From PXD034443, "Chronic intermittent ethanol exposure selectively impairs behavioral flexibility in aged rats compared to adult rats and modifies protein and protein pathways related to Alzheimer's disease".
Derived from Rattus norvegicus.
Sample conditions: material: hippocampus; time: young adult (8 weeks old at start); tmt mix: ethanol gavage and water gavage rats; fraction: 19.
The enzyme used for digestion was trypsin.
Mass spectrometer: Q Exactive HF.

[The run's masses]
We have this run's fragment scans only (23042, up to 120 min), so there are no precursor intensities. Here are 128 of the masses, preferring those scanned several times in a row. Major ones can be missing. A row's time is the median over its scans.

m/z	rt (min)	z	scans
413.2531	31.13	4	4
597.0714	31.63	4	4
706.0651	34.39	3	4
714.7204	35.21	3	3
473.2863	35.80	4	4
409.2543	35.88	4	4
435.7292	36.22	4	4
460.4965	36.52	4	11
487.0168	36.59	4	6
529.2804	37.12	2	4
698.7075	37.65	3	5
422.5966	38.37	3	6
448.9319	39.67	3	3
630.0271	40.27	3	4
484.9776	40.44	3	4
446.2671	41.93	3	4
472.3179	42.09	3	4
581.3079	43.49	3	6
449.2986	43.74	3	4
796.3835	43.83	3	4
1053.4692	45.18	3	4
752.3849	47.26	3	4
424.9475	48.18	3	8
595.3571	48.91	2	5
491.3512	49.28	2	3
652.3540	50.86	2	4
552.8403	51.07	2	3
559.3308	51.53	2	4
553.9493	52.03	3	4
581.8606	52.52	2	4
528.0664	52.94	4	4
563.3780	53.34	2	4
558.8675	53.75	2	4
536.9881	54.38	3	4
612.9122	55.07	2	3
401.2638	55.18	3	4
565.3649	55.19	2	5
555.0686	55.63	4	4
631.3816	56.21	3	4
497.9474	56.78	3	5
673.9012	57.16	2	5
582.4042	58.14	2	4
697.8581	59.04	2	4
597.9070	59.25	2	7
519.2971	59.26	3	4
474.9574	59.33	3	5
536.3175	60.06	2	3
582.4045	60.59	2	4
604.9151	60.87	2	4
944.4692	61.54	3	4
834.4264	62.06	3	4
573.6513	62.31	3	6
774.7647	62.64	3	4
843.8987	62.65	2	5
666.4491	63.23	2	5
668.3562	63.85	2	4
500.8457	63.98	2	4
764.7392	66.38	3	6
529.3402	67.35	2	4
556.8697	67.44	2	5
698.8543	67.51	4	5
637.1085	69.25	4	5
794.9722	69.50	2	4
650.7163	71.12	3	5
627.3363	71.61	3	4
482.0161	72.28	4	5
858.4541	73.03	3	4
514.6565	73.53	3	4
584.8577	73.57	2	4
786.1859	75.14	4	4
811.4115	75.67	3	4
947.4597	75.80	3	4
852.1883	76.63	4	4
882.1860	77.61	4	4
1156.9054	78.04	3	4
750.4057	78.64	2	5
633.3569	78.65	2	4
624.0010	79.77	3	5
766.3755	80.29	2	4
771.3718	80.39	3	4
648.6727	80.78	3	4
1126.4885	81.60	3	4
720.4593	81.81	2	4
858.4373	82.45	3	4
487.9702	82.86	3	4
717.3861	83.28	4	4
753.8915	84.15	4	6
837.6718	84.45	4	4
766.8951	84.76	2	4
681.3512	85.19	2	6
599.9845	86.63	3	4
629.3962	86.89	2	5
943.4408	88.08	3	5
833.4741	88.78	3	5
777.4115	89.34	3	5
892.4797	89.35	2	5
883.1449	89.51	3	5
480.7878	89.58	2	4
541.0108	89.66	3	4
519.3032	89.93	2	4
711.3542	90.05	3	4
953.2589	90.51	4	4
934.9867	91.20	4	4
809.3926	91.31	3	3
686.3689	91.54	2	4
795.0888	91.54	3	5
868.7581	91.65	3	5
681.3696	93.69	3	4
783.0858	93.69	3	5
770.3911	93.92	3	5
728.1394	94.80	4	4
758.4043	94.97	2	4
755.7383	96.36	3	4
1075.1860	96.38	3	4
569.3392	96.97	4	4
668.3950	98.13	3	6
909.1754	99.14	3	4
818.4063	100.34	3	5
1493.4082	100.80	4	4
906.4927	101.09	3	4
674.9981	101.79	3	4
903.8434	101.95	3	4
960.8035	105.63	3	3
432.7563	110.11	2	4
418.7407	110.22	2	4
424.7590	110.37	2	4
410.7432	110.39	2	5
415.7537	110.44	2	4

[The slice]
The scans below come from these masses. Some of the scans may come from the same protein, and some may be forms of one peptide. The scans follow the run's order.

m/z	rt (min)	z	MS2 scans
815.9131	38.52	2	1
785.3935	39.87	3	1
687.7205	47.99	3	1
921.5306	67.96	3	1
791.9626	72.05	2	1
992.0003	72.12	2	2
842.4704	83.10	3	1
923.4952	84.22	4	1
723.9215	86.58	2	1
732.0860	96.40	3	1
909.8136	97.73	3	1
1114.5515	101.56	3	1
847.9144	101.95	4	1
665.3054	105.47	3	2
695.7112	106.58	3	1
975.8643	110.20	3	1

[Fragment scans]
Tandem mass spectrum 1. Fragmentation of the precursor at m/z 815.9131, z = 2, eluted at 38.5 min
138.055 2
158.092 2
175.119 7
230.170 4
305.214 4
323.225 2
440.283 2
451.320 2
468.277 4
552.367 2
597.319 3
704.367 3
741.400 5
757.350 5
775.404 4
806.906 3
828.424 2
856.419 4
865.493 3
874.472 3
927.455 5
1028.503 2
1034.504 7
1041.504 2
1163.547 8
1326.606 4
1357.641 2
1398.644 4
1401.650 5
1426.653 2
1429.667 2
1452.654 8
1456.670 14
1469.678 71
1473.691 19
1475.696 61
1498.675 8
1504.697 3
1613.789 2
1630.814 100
Interpretation: (tmtpro)-YEC(cam)VATNSAGVR (99%)
Fragment ions:
- 158.092: y(1)-NH3+
- 175.119: y(1)+
- 305.214: whole tag
- 440.283: a(1)+
- 468.277: b(1)+
- 597.319: b(2)+
- 704.367: y(7)+
- 757.350: b(3)+
- 775.404: y(8)+
- 806.906: prec-H2O++
- 828.424: a(4)+
- 856.419: b(4)+
- 874.472: y(9)+
- 927.455: b(5)+
- 1028.503: b(6)+
- 1034.504: y(10)+
- 1163.547: y(11)+
- 1357.641: b(10)+
- 1630.814: prec+

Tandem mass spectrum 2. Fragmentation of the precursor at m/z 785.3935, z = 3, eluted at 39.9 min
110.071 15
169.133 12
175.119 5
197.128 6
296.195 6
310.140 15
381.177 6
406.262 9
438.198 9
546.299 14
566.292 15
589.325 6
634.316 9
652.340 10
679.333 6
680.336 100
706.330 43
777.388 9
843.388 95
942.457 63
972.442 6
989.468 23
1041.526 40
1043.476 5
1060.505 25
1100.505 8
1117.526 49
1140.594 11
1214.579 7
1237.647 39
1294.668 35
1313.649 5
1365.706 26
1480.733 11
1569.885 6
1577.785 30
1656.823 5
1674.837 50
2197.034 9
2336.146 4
Interpretation: (tmtpro)-TC(cam)NPPDAGPVVVHC(cam)SAGVGR (99%)
Fragment ions:
- 110.071: immonium H
- 169.133: int(PV-CO)
- 175.119: y(1)+
- 197.128: int(PV)
- 296.195: int(PVV)
- 310.140: int(PPD)
- 381.177: int(PPDA)
- 406.262: b(1)+
- 438.198: int(PPDAG)
- 546.299: y(6)+
- 566.292: b(2)+
- 652.340: a(3)+
- 680.336: b(3)+
- 706.330: y(7)+
- 777.388: b(4)+
- 843.388: y(8)+
- 942.457: y(9)+
- 972.442: b(6)-NH3+
- 989.468: b(6)+
- 1041.526: y(10)+
- 1043.476: b(7)-NH3+
- 1060.505: b(7)+
- 1100.505: b(8)-NH3+
- 1117.526: b(8)+
- 1140.594: y(11)+
- 1214.579: b(9)+
- 1237.647: y(12)+
- 1294.668: y(13)+
- 1313.649: b(10)+
- 1365.706: y(14)+
- 1480.733: y(15)+
- 1577.785: y(16)+
- 1656.823: y(17)-H2O+
- 1674.837: y(17)+

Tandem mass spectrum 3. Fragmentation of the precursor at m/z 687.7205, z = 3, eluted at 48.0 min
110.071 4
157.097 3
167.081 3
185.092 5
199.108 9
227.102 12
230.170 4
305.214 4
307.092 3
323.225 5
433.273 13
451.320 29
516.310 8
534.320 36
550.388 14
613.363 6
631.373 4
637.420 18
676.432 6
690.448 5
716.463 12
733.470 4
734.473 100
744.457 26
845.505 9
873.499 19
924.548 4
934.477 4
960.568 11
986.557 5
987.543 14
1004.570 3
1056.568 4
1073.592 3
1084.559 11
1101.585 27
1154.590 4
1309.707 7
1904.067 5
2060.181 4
Interpretation: (tmtpro)-QTPIENNPEPSVK(tmtpro) (99%)
Fragment ions:
- 157.097: int(PS-CO)
- 167.081: int(PS-H2O)
- 185.092: int(PS)
- 199.108: int(TP)
- 227.102: int(PE)
- 305.214: whole tag
- 433.273: b(1)+
- 451.320: y(1)+
- 516.310: b(2)-H2O+
- 534.320: b(2)+
- 550.388: y(2)+
- 613.363: b(3)-H2O+
- 631.373: b(3)+
- 637.420: y(3)+
- 716.463: y(4)-H2O+
- 734.473: y(4)+
- 744.457: b(4)+
- 845.505: y(5)-H2O+
- 873.499: b(5)+
- 960.568: y(6)+
- 987.543: b(6)+
- 1073.592: a(7)+
- 1084.559: b(7)-NH3+
- 1101.585: b(7)+

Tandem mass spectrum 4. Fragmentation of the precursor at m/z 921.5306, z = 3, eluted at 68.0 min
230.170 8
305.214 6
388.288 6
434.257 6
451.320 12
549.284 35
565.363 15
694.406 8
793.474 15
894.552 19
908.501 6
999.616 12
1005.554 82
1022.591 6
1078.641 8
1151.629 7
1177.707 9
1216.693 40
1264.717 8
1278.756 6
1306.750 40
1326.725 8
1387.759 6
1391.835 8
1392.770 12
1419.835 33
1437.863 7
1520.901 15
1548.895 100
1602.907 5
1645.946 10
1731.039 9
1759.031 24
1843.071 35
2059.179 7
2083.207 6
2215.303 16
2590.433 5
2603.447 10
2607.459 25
Interpretation: (tmtpro)-EDPK(tmtpro)VEIQPLPDVENK(tmtpro) (99%)
Fragment ions:
- 305.214: whole tag
- 434.257: b(1)+
- 451.320: y(1)+
- 549.284: b(2)+
- 565.363: y(2)+
- 694.406: y(3)+
- 793.474: y(4)+
- 908.501: y(5)+
- 999.616: int(PK(tmtpro)VEIQ)
- 1005.554: y(6)+
- 1078.641: b(4)+
- 1177.707: b(5)+
- 1278.756: a(6)+
- 1306.750: b(6)+
- 1326.725: y(9)-NH3+
- 1391.835: a(7)+
- 1419.835: b(7)+

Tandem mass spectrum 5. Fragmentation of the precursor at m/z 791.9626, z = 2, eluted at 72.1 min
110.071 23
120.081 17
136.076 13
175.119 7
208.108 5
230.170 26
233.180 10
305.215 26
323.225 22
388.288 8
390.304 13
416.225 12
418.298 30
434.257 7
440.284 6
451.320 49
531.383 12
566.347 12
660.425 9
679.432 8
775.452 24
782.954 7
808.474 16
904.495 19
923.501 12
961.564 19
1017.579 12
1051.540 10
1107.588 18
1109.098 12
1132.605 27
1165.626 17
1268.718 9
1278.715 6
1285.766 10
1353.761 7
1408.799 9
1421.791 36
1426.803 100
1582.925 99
Interpretation: (tmtpro)-LLEDELDK(tmtpro) (99%)
Fragment ions:
- 305.215: whole tag
- 390.304: a(1)+
- 418.298: b(1)+
- 451.320: y(1)+
- 531.383: b(2)+
- 566.347: y(2)+
- 660.425: b(3)+
- 679.432: y(3)+
- 775.452: b(4)+
- 782.954: prec-H2O++
- 808.474: y(4)+
- 904.495: b(5)+
- 923.501: y(5)+
- 1017.579: b(6)+
- 1132.605: b(7)+
- 1165.626: y(7)+
- 1582.925: prec+

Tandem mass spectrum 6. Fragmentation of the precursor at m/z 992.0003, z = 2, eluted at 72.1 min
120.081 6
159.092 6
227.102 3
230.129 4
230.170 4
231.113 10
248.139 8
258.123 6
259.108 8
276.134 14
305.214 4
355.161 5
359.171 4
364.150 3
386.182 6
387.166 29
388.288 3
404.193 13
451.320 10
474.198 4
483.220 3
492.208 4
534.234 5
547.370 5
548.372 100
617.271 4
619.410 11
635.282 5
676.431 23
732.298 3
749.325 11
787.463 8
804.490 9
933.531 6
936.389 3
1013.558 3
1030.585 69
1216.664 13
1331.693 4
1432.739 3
Interpretation: QFQFTDWPEQGAPK(tmtpro) (99%)
Fragment ions:
- 120.081: immonium F
- 159.092: immonium W
- 227.102: int(PE)
- 248.139: a(2)+
- 258.123: b(2)-H2O+
- 259.108: b(2)-NH3+
- 276.134: b(2)+
- 305.214: whole tag
- 355.161: int(PEQ)
- 364.150: int(FTD)
- 386.182: b(3)-H2O+
- 387.166: b(3)-NH3+
- 404.193: b(3)+
- 451.320: y(1)+
- 483.220: int(PEQGA)
- 492.208: int(QFTD)
- 534.234: b(4)-NH3+
- 548.372: y(2)+
- 619.410: y(3)+
- 635.282: b(5)-NH3+
- 676.431: y(4)+
- 749.325: b(6)-H2O+
- 787.463: y(5)-NH3+
- 804.490: y(5)+
- 933.531: y(6)+
- 936.389: b(7)-NH3+
- 1013.558: y(7)-NH3+
- 1030.585: y(7)+
- 1216.664: y(8)+
- 1331.693: y(9)+
- 1432.739: y(10)+

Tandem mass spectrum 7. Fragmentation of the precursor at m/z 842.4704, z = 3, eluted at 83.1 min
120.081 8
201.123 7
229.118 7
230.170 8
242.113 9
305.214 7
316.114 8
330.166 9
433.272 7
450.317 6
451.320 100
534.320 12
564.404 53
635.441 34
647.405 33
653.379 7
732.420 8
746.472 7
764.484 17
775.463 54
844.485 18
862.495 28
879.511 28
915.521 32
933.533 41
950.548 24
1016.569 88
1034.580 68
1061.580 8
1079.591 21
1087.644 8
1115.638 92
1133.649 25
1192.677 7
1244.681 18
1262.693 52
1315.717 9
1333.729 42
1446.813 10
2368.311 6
Interpretation: (tmtpro)-QTLQSATVEAIEADEAIK(tmtpro) (99%)
Fragment ions:
- 201.123: int(TV)
- 229.118: int(VE)
- 305.214: whole tag
- 316.114: int(EAD)
- 330.166: int(TVE)
- 433.272: b(1)+
- 451.320: y(1)+
- 534.320: b(2)+
- 564.404: y(2)+
- 635.441: y(3)+
- 647.405: b(3)+
- 746.472: y(4)-H2O+
- 764.484: y(4)+
- 775.463: b(4)+
- 844.485: b(5)-H2O+
- 862.495: b(5)+
- 879.511: y(5)+
- 915.521: b(6)-H2O+
- 933.533: b(6)+
- 950.548: y(6)+
- 1016.569: b(7)-H2O+
- 1034.580: b(7)+
- 1061.580: y(7)-H2O+
- 1079.591: y(7)+
- 1115.638: b(8)-H2O+
- 1133.649: b(8)+
- 1192.677: y(8)+
- 1244.681: b(9)-H2O+
- 1262.693: b(9)+
- 1315.717: b(10)-H2O+
- 1333.729: b(10)+
- 1446.813: b(11)+

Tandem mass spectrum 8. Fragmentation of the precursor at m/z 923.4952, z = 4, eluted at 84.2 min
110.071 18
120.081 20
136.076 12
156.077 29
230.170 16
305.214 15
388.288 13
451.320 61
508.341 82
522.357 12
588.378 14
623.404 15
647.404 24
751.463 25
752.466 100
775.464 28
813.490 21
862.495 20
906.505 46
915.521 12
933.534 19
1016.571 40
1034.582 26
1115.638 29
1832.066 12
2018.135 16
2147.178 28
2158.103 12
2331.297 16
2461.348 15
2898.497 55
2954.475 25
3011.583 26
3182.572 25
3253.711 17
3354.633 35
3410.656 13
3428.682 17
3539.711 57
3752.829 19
Compared with scan 7, the neutral mass is about 1165.56 Da heavier. Shared peaks include that scan's b(3)+, b(4)+, b(5)+, b(6)+, b(7)+ and y(1)+.
Interpretation: (tmtpro)-QTLQSATVEAIEADEAIK(tmtpro)GFS(ph)PQHK(tmtpro) (75%)
Fragment ions:
- 110.071: immonium H
- 120.081: immonium F
- 305.214: whole tag
- 451.320: y(1)+
- 588.378: y(2)+
- 647.404: b(3)+
- 775.464: b(4)+
- 813.490: y(4)+
- 862.495: b(5)+
- 915.521: b(6)-H2O+
- 933.534: b(6)+
- 1016.571: b(7)-H2O+
- 1034.582: b(7)+
- 1115.638: b(8)-H2O+
- 1832.066: y(11)-H3PO4+
- 2018.135: y(13)-H3PO4+
- 2147.178: y(14)-H3PO4+
- 2331.297: y(16)-H3PO4+
- 2898.497: y(21)-H2O+

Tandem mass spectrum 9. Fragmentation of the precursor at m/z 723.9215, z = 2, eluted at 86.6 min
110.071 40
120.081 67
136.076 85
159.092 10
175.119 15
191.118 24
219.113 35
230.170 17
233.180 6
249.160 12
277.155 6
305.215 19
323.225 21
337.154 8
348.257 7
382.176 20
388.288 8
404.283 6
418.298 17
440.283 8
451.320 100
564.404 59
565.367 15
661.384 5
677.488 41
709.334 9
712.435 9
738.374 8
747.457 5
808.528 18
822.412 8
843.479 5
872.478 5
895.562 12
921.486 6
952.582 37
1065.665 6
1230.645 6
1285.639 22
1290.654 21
Interpretation: AFYLGSMLIK(tmtpro) (99%)
Fragment ions:
- 120.081: immonium F
- 136.076: immonium Y
- 191.118: a(2)+
- 219.113: b(2)+
- 249.160: int(YL-CO)
- 277.155: int(YL)
- 305.215: whole tag
- 382.176: b(3)+
- 451.320: y(1)+
- 564.404: y(2)+
- 677.488: y(3)+
- 808.528: y(4)+
- 895.562: y(5)+
- 952.582: y(6)+
- 1065.665: y(7)+

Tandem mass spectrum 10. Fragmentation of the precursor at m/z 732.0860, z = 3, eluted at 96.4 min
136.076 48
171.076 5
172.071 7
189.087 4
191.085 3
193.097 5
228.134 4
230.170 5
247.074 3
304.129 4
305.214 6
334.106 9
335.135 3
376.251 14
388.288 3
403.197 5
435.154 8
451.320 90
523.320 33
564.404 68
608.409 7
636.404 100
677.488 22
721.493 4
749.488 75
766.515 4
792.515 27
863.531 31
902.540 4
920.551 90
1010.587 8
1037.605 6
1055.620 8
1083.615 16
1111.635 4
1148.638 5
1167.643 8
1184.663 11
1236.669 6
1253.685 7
Interpretation: (tmtpro)-AFLINGYTSMDLLK(tmtpro) (99%)
Fragment ions:
- 136.076: immonium Y
- 171.076: int(TS-H2O)
- 172.071: int(NG)
- 189.087: int(TS)
- 228.134: int(IN)
- 247.074: int(MD)
- 305.214: whole tag
- 334.106: int(SMD)
- 335.135: int(NGY)
- 376.251: b(1)+
- 435.154: int(TSMD)
- 451.320: y(1)+
- 523.320: b(2)+
- 564.404: y(2)+
- 608.409: a(3)+
- 636.404: b(3)+
- 677.488: y(3)+
- 721.493: a(4)+
- 749.488: b(4)+
- 792.515: y(4)+
- 863.531: b(5)+
- 902.540: b(6)-H2O+
- 920.551: b(6)+
- 1010.587: y(6)+
- 1055.620: a(7)+
- 1083.615: b(7)+
- 1111.635: y(7)+
- 1167.643: b(8)-NH3+
- 1184.663: b(8)+
- 1253.685: b(9)-H2O+

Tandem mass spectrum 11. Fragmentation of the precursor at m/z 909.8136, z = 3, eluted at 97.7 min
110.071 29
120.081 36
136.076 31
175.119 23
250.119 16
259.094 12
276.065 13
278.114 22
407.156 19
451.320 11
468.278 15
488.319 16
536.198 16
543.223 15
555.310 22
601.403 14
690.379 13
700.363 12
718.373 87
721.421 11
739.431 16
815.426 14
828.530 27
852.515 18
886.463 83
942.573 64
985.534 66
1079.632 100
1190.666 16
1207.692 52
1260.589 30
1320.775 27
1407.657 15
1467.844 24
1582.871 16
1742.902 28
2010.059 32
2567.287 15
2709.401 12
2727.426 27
Interpretation: (tmtpro)-YSYPAVC(cam)DFLQHNNLLSILR (99%)
Fragment ions:
- 110.071: immonium H
- 120.081: immonium F
- 136.076: immonium Y
- 175.119: y(1)+
- 276.065: int(C(cam)D)
- 468.278: b(1)+
- 488.319: y(4)+
- 543.223: int(PAVC(cam)D)
- 555.310: b(2)+
- 601.403: y(5)+
- 690.379: a(3)+
- 700.363: b(3)-H2O+
- 718.373: b(3)+
- 815.426: b(4)+
- 828.530: y(7)+
- 886.463: b(5)+
- 942.573: y(8)+
- 985.534: b(6)+
- 1079.632: y(9)+
- 1190.666: y(10)-NH3+
- 1207.692: y(10)+
- 1260.589: b(8)+
- 1320.775: y(11)+
- 1407.657: b(9)+
- 1467.844: y(12)+
- 1582.871: y(13)+
- 1742.902: y(14)+
- 2010.059: y(17)+
- 2727.426: prec+

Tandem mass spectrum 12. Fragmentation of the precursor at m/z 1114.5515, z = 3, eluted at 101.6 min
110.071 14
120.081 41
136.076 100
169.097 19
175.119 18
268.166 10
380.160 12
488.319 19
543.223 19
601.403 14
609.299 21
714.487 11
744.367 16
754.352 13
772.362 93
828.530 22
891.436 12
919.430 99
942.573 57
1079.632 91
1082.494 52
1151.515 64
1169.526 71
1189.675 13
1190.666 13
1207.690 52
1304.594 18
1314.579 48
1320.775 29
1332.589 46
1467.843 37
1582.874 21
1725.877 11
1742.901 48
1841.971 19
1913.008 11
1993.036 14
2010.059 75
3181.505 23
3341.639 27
Against scan 11, this peptide measures about 614.21 Da heavier. Shared peaks include that scan's y(8)+, y(9)+, y(10)+, y(11)+, y(12)+, y(13)+, y(14)+ and y(17)+. Shifted by that mass: scan 11's b(1)+ to 1082.494 (b(6)+ here), b(2)+ to 1169.526 (b(7)+ here), b(3)+ to 1332.589 (b(8)+ here).
Interpretation: (tmtpro)-GC(cam)SYFYSYPAVC(cam)DFLQHNNLLSILR (99%)
Fragment ions:
- 110.071: immonium H
- 120.081: immonium F
- 136.076: immonium Y
- 169.097: int(PA)
- 175.119: y(1)+
- 268.166: int(PAV)
- 488.319: y(4)+
- 543.223: int(PAVC(cam)D)
- 601.403: y(5)+
- 609.299: b(3)+
- 714.487: y(6)+
- 744.367: a(4)+
- 754.352: b(4)-H2O+
- 772.362: b(4)+
- 828.530: y(7)+
- 891.436: a(5)+
- 919.430: b(5)+
- 942.573: y(8)+
- 1079.632: y(9)+
- 1082.494: b(6)+
- 1151.515: b(7)-H2O+
- 1169.526: b(7)+
- 1189.675: y(10)-H2O+
- 1190.666: y(10)-NH3+
- 1207.690: y(10)+
- 1304.594: a(8)+
- 1314.579: b(19)++
- 1320.775: y(11)+
- 1332.589: b(8)+
- 1467.843: y(12)+
- 1582.874: y(13)+
- 1725.877: y(14)-NH3+
- 1742.901: y(14)+
- 1841.971: y(15)+
- 1913.008: y(16)+
- 1993.036: y(17)-NH3+
- 2010.059: y(17)+
- 3341.639: prec+

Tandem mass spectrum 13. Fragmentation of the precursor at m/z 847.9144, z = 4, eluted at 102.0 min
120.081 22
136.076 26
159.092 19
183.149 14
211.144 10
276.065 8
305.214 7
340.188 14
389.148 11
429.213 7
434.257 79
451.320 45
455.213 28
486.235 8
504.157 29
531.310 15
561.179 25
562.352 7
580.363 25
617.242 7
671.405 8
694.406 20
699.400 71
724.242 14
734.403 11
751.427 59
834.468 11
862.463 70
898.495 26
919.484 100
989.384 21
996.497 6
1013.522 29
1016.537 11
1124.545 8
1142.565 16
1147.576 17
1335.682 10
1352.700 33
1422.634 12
Interpretation: (tmtpro)-EPPAYGPMC(cam)DILWSDPLEDFGNEK(tmtpro) (99%)
Fragment ions:
- 120.081: immonium F
- 136.076: immonium Y
- 159.092: immonium W
- 183.149: int(PL-CO)
- 211.144: int(PL)
- 276.065: int(C(cam)D)
- 305.214: whole tag
- 340.188: int(PLE)
- 389.148: int(C(cam)DI)
- 429.213: int(PPAY)
- 434.257: b(1)+
- 451.320: y(1)+
- 455.213: int(DPLE)
- 486.235: int(PPAYG)
- 504.157: int(PMC(cam)D)
- 531.310: b(2)+
- 562.352: y(2)-H2O+
- 580.363: y(2)+
- 617.242: int(PMC(cam)DI)
- 671.405: a(4)+
- 694.406: y(3)+
- 699.400: b(4)+
- 734.403: y(4)-NH3+
- 751.427: y(4)+
- 834.468: a(5)+
- 862.463: b(5)+
- 898.495: y(5)+
- 919.484: b(6)+
- 996.497: y(6)-NH3+
- 1013.522: y(6)+
- 1016.537: b(7)+
- 1124.545: y(7)-H2O+
- 1142.565: y(7)+
- 1147.576: b(8)+
- 1335.682: y(9)-NH3+
- 1352.700: y(9)+
- 1422.634: b(10)+

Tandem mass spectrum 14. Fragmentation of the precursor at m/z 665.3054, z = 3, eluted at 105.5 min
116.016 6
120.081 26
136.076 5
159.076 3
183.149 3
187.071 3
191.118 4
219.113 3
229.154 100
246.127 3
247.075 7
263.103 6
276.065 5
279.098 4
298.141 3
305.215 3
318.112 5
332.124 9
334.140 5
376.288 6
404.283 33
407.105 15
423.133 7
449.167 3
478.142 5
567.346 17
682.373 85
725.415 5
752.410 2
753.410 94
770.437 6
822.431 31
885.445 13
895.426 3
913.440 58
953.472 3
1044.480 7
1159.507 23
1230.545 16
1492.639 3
Interpretation: (tmtpro)-VYDAC(cam)MDAFDC(cam)LPL (99%)
Fragment ions:
- 120.081: immonium F
- 136.076: immonium Y
- 159.076: int(DA-CO)
- 187.071: int(DA)
- 191.118: int(AF-CO)
- 219.113: int(AF)
- 229.154: y(2)+
- 247.075: int(MD)
- 263.103: int(FD)
- 276.065: int(DC(cam))
- 279.098: int(YD)
- 305.215: whole tag
- 318.112: int(MDA)
- 334.140: int(DAF)
- 376.288: a(1)+
- 404.283: b(1)+
- 407.105: int(C(cam)MD)
- 423.133: int(FDC(cam))
- 449.167: int(DAFD)
- 478.142: int(DAC(cam)M)
- 567.346: b(2)+
- 682.373: b(3)+
- 725.415: a(4)+
- 753.410: b(4)+
- 885.445: a(5)+
- 895.426: b(5)-H2O+
- 913.440: b(5)+
- 1044.480: b(6)+
- 1159.507: b(7)+
- 1230.545: b(8)+
- 1492.639: b(10)+

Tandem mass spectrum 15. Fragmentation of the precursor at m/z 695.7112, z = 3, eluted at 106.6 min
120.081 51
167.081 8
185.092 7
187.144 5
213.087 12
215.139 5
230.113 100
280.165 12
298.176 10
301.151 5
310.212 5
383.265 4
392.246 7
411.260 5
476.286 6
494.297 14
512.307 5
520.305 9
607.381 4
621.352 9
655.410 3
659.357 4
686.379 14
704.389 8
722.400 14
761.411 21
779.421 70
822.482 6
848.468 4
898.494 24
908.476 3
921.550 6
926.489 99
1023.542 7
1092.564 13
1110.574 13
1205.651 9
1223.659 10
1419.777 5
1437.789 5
Interpretation: (tmtpro)-SQTTGFPSLITIFSAPN (99%)
Fragment ions:
- 120.081: immonium F
- 167.081: int(PS-H2O)
- 185.092: int(PS)
- 187.144: int(IT-CO)
- 213.087: y(2)-NH3+
- 215.139: int(IT)
- 230.113: y(2)+
- 280.165: int(PSL-H2O)
- 298.176: int(PSL)
- 301.151: y(3)+
- 392.246: b(1)+
- 411.260: int(PSLI)
- 512.307: int(PSLIT)
- 520.305: b(2)+
- 621.352: b(3)+
- 704.389: b(4)-H2O+
- 722.400: b(4)+
- 761.411: b(5)-H2O+
- 779.421: b(5)+
- 898.494: a(6)+
- 908.476: b(6)-H2O+
- 926.489: b(6)+
- 1023.542: b(7)+
- 1092.564: b(8)-H2O+
- 1110.574: b(8)+
- 1205.651: b(9)-H2O+
- 1223.659: b(9)+
- 1419.777: b(11)-H2O+
- 1437.789: b(11)+

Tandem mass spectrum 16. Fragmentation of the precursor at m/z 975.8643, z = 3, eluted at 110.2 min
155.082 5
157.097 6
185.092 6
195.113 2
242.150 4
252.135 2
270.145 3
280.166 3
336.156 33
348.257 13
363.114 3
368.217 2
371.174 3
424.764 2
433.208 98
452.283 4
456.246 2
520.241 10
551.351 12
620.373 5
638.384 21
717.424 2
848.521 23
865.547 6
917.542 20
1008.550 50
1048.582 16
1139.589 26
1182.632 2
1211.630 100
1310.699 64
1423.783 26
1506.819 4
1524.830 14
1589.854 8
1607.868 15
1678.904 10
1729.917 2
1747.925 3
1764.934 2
Interpretation: (tmtpro)-FVSPLC(cam)MAVLTTASIIQLGVSPPGY (90%)
Fragment ions:
- 155.082: int(PG)
- 157.097: int(GV)
- 185.092: int(SP)
- 195.113: int(PP)
- 242.150: int(IQ)
- 252.135: int(PPG)
- 336.156: y(3)+
- 363.114: int(C(cam)MA)
- 371.174: int(PLC(cam))
- 433.208: y(4)+
- 452.283: b(1)+
- 520.241: y(5)+
- 551.351: b(2)+
- 620.373: b(3)-H2O+
- 638.384: b(3)+
- 717.424: b(4)-H2O+
- 848.521: b(5)+
- 1008.550: b(6)+
- 1139.589: b(7)+
- 1764.934: b(14)-H2O+

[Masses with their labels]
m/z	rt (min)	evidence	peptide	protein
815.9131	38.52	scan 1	(tmtpro)-YEC(cam)VATNSAGVR	Ptprs
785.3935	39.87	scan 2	(tmtpro)-TC(cam)NPPDAGPVVVHC(cam)SAGVGR	Ptprs
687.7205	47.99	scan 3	(tmtpro)-QTPIENNPEPSVK(tmtpro)	Anks1b
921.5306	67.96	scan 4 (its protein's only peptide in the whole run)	(tmtpro)-EDPK(tmtpro)VEIQPLPDVENK(tmtpro)	Map7d2 (rests on one peptide)
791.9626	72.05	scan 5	(tmtpro)-LLEDELDK(tmtpro)	Slc6a17
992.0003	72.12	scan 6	QFQFTDWPEQGAPK(tmtpro)	Ptprs
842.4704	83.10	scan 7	(tmtpro)-QTLQSATVEAIEADEAIK(tmtpro)	Ppp3ca
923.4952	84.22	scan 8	(tmtpro)-QTLQSATVEAIEADEAIK(tmtpro)GFS(ph)PQHK(tmtpro) (uncertain)	Ppp3ca, if the peptide is right
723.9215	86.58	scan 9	AFYLGSMLIK(tmtpro)	Anks1b
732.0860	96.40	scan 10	(tmtpro)-AFLINGYTSMDLLK(tmtpro)	Anks1b
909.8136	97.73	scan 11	(tmtpro)-YSYPAVC(cam)DFLQHNNLLSILR	Ppp3ca
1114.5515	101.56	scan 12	(tmtpro)-GC(cam)SYFYSYPAVC(cam)DFLQHNNLLSILR	Ppp3ca
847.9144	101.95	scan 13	(tmtpro)-EPPAYGPMC(cam)DILWSDPLEDFGNEK(tmtpro)	Ppp3ca
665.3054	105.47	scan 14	(tmtpro)-VYDAC(cam)MDAFDC(cam)LPL	Ppp3ca
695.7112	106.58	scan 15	(tmtpro)-SQTTGFPSLITIFSAPN	Ppp3ca (or a close relative)
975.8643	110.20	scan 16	(tmtpro)-FVSPLC(cam)MAVLTTASIIQLGVSPPGY	Slc6a17

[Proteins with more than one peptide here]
- Scans 1, 2 and 6: 3 peptides of Receptor-type tyrosine-protein phosphatase S (Ptprs, Q64605). These scans cover residues 205-216, 1535-1554 and 1797-1810 of its 1907 residues.
- Scans 3, 9 and 10: 3 peptides of Ankyrin repeat and sterile alpha motif domain-containing protein 1B (Anks1b, P0C6S7). These scans cover residues 651-663, 904-917 and 1064-1073 of its 1260 residues.
- Scans 5 and 16: 2 peptides of Sodium-dependent neutral amino acid transporter SLC6A17 (Slc6a17, P31662). These scans cover residues 426-433 and 574-598 of its 727 residues.
- Scans 7, 11, 12, 13, 14 and 15: 6 peptides of Protein phosphatase 3 catalytic subunit alpha (Ppp3ca, P63329). These scans cover residues 174-187, 220-243, 255-279, 294-310 and 442-459 of its 521 residues. 1 of the peptides could also come from a close relative. Scan 8 may belong here too.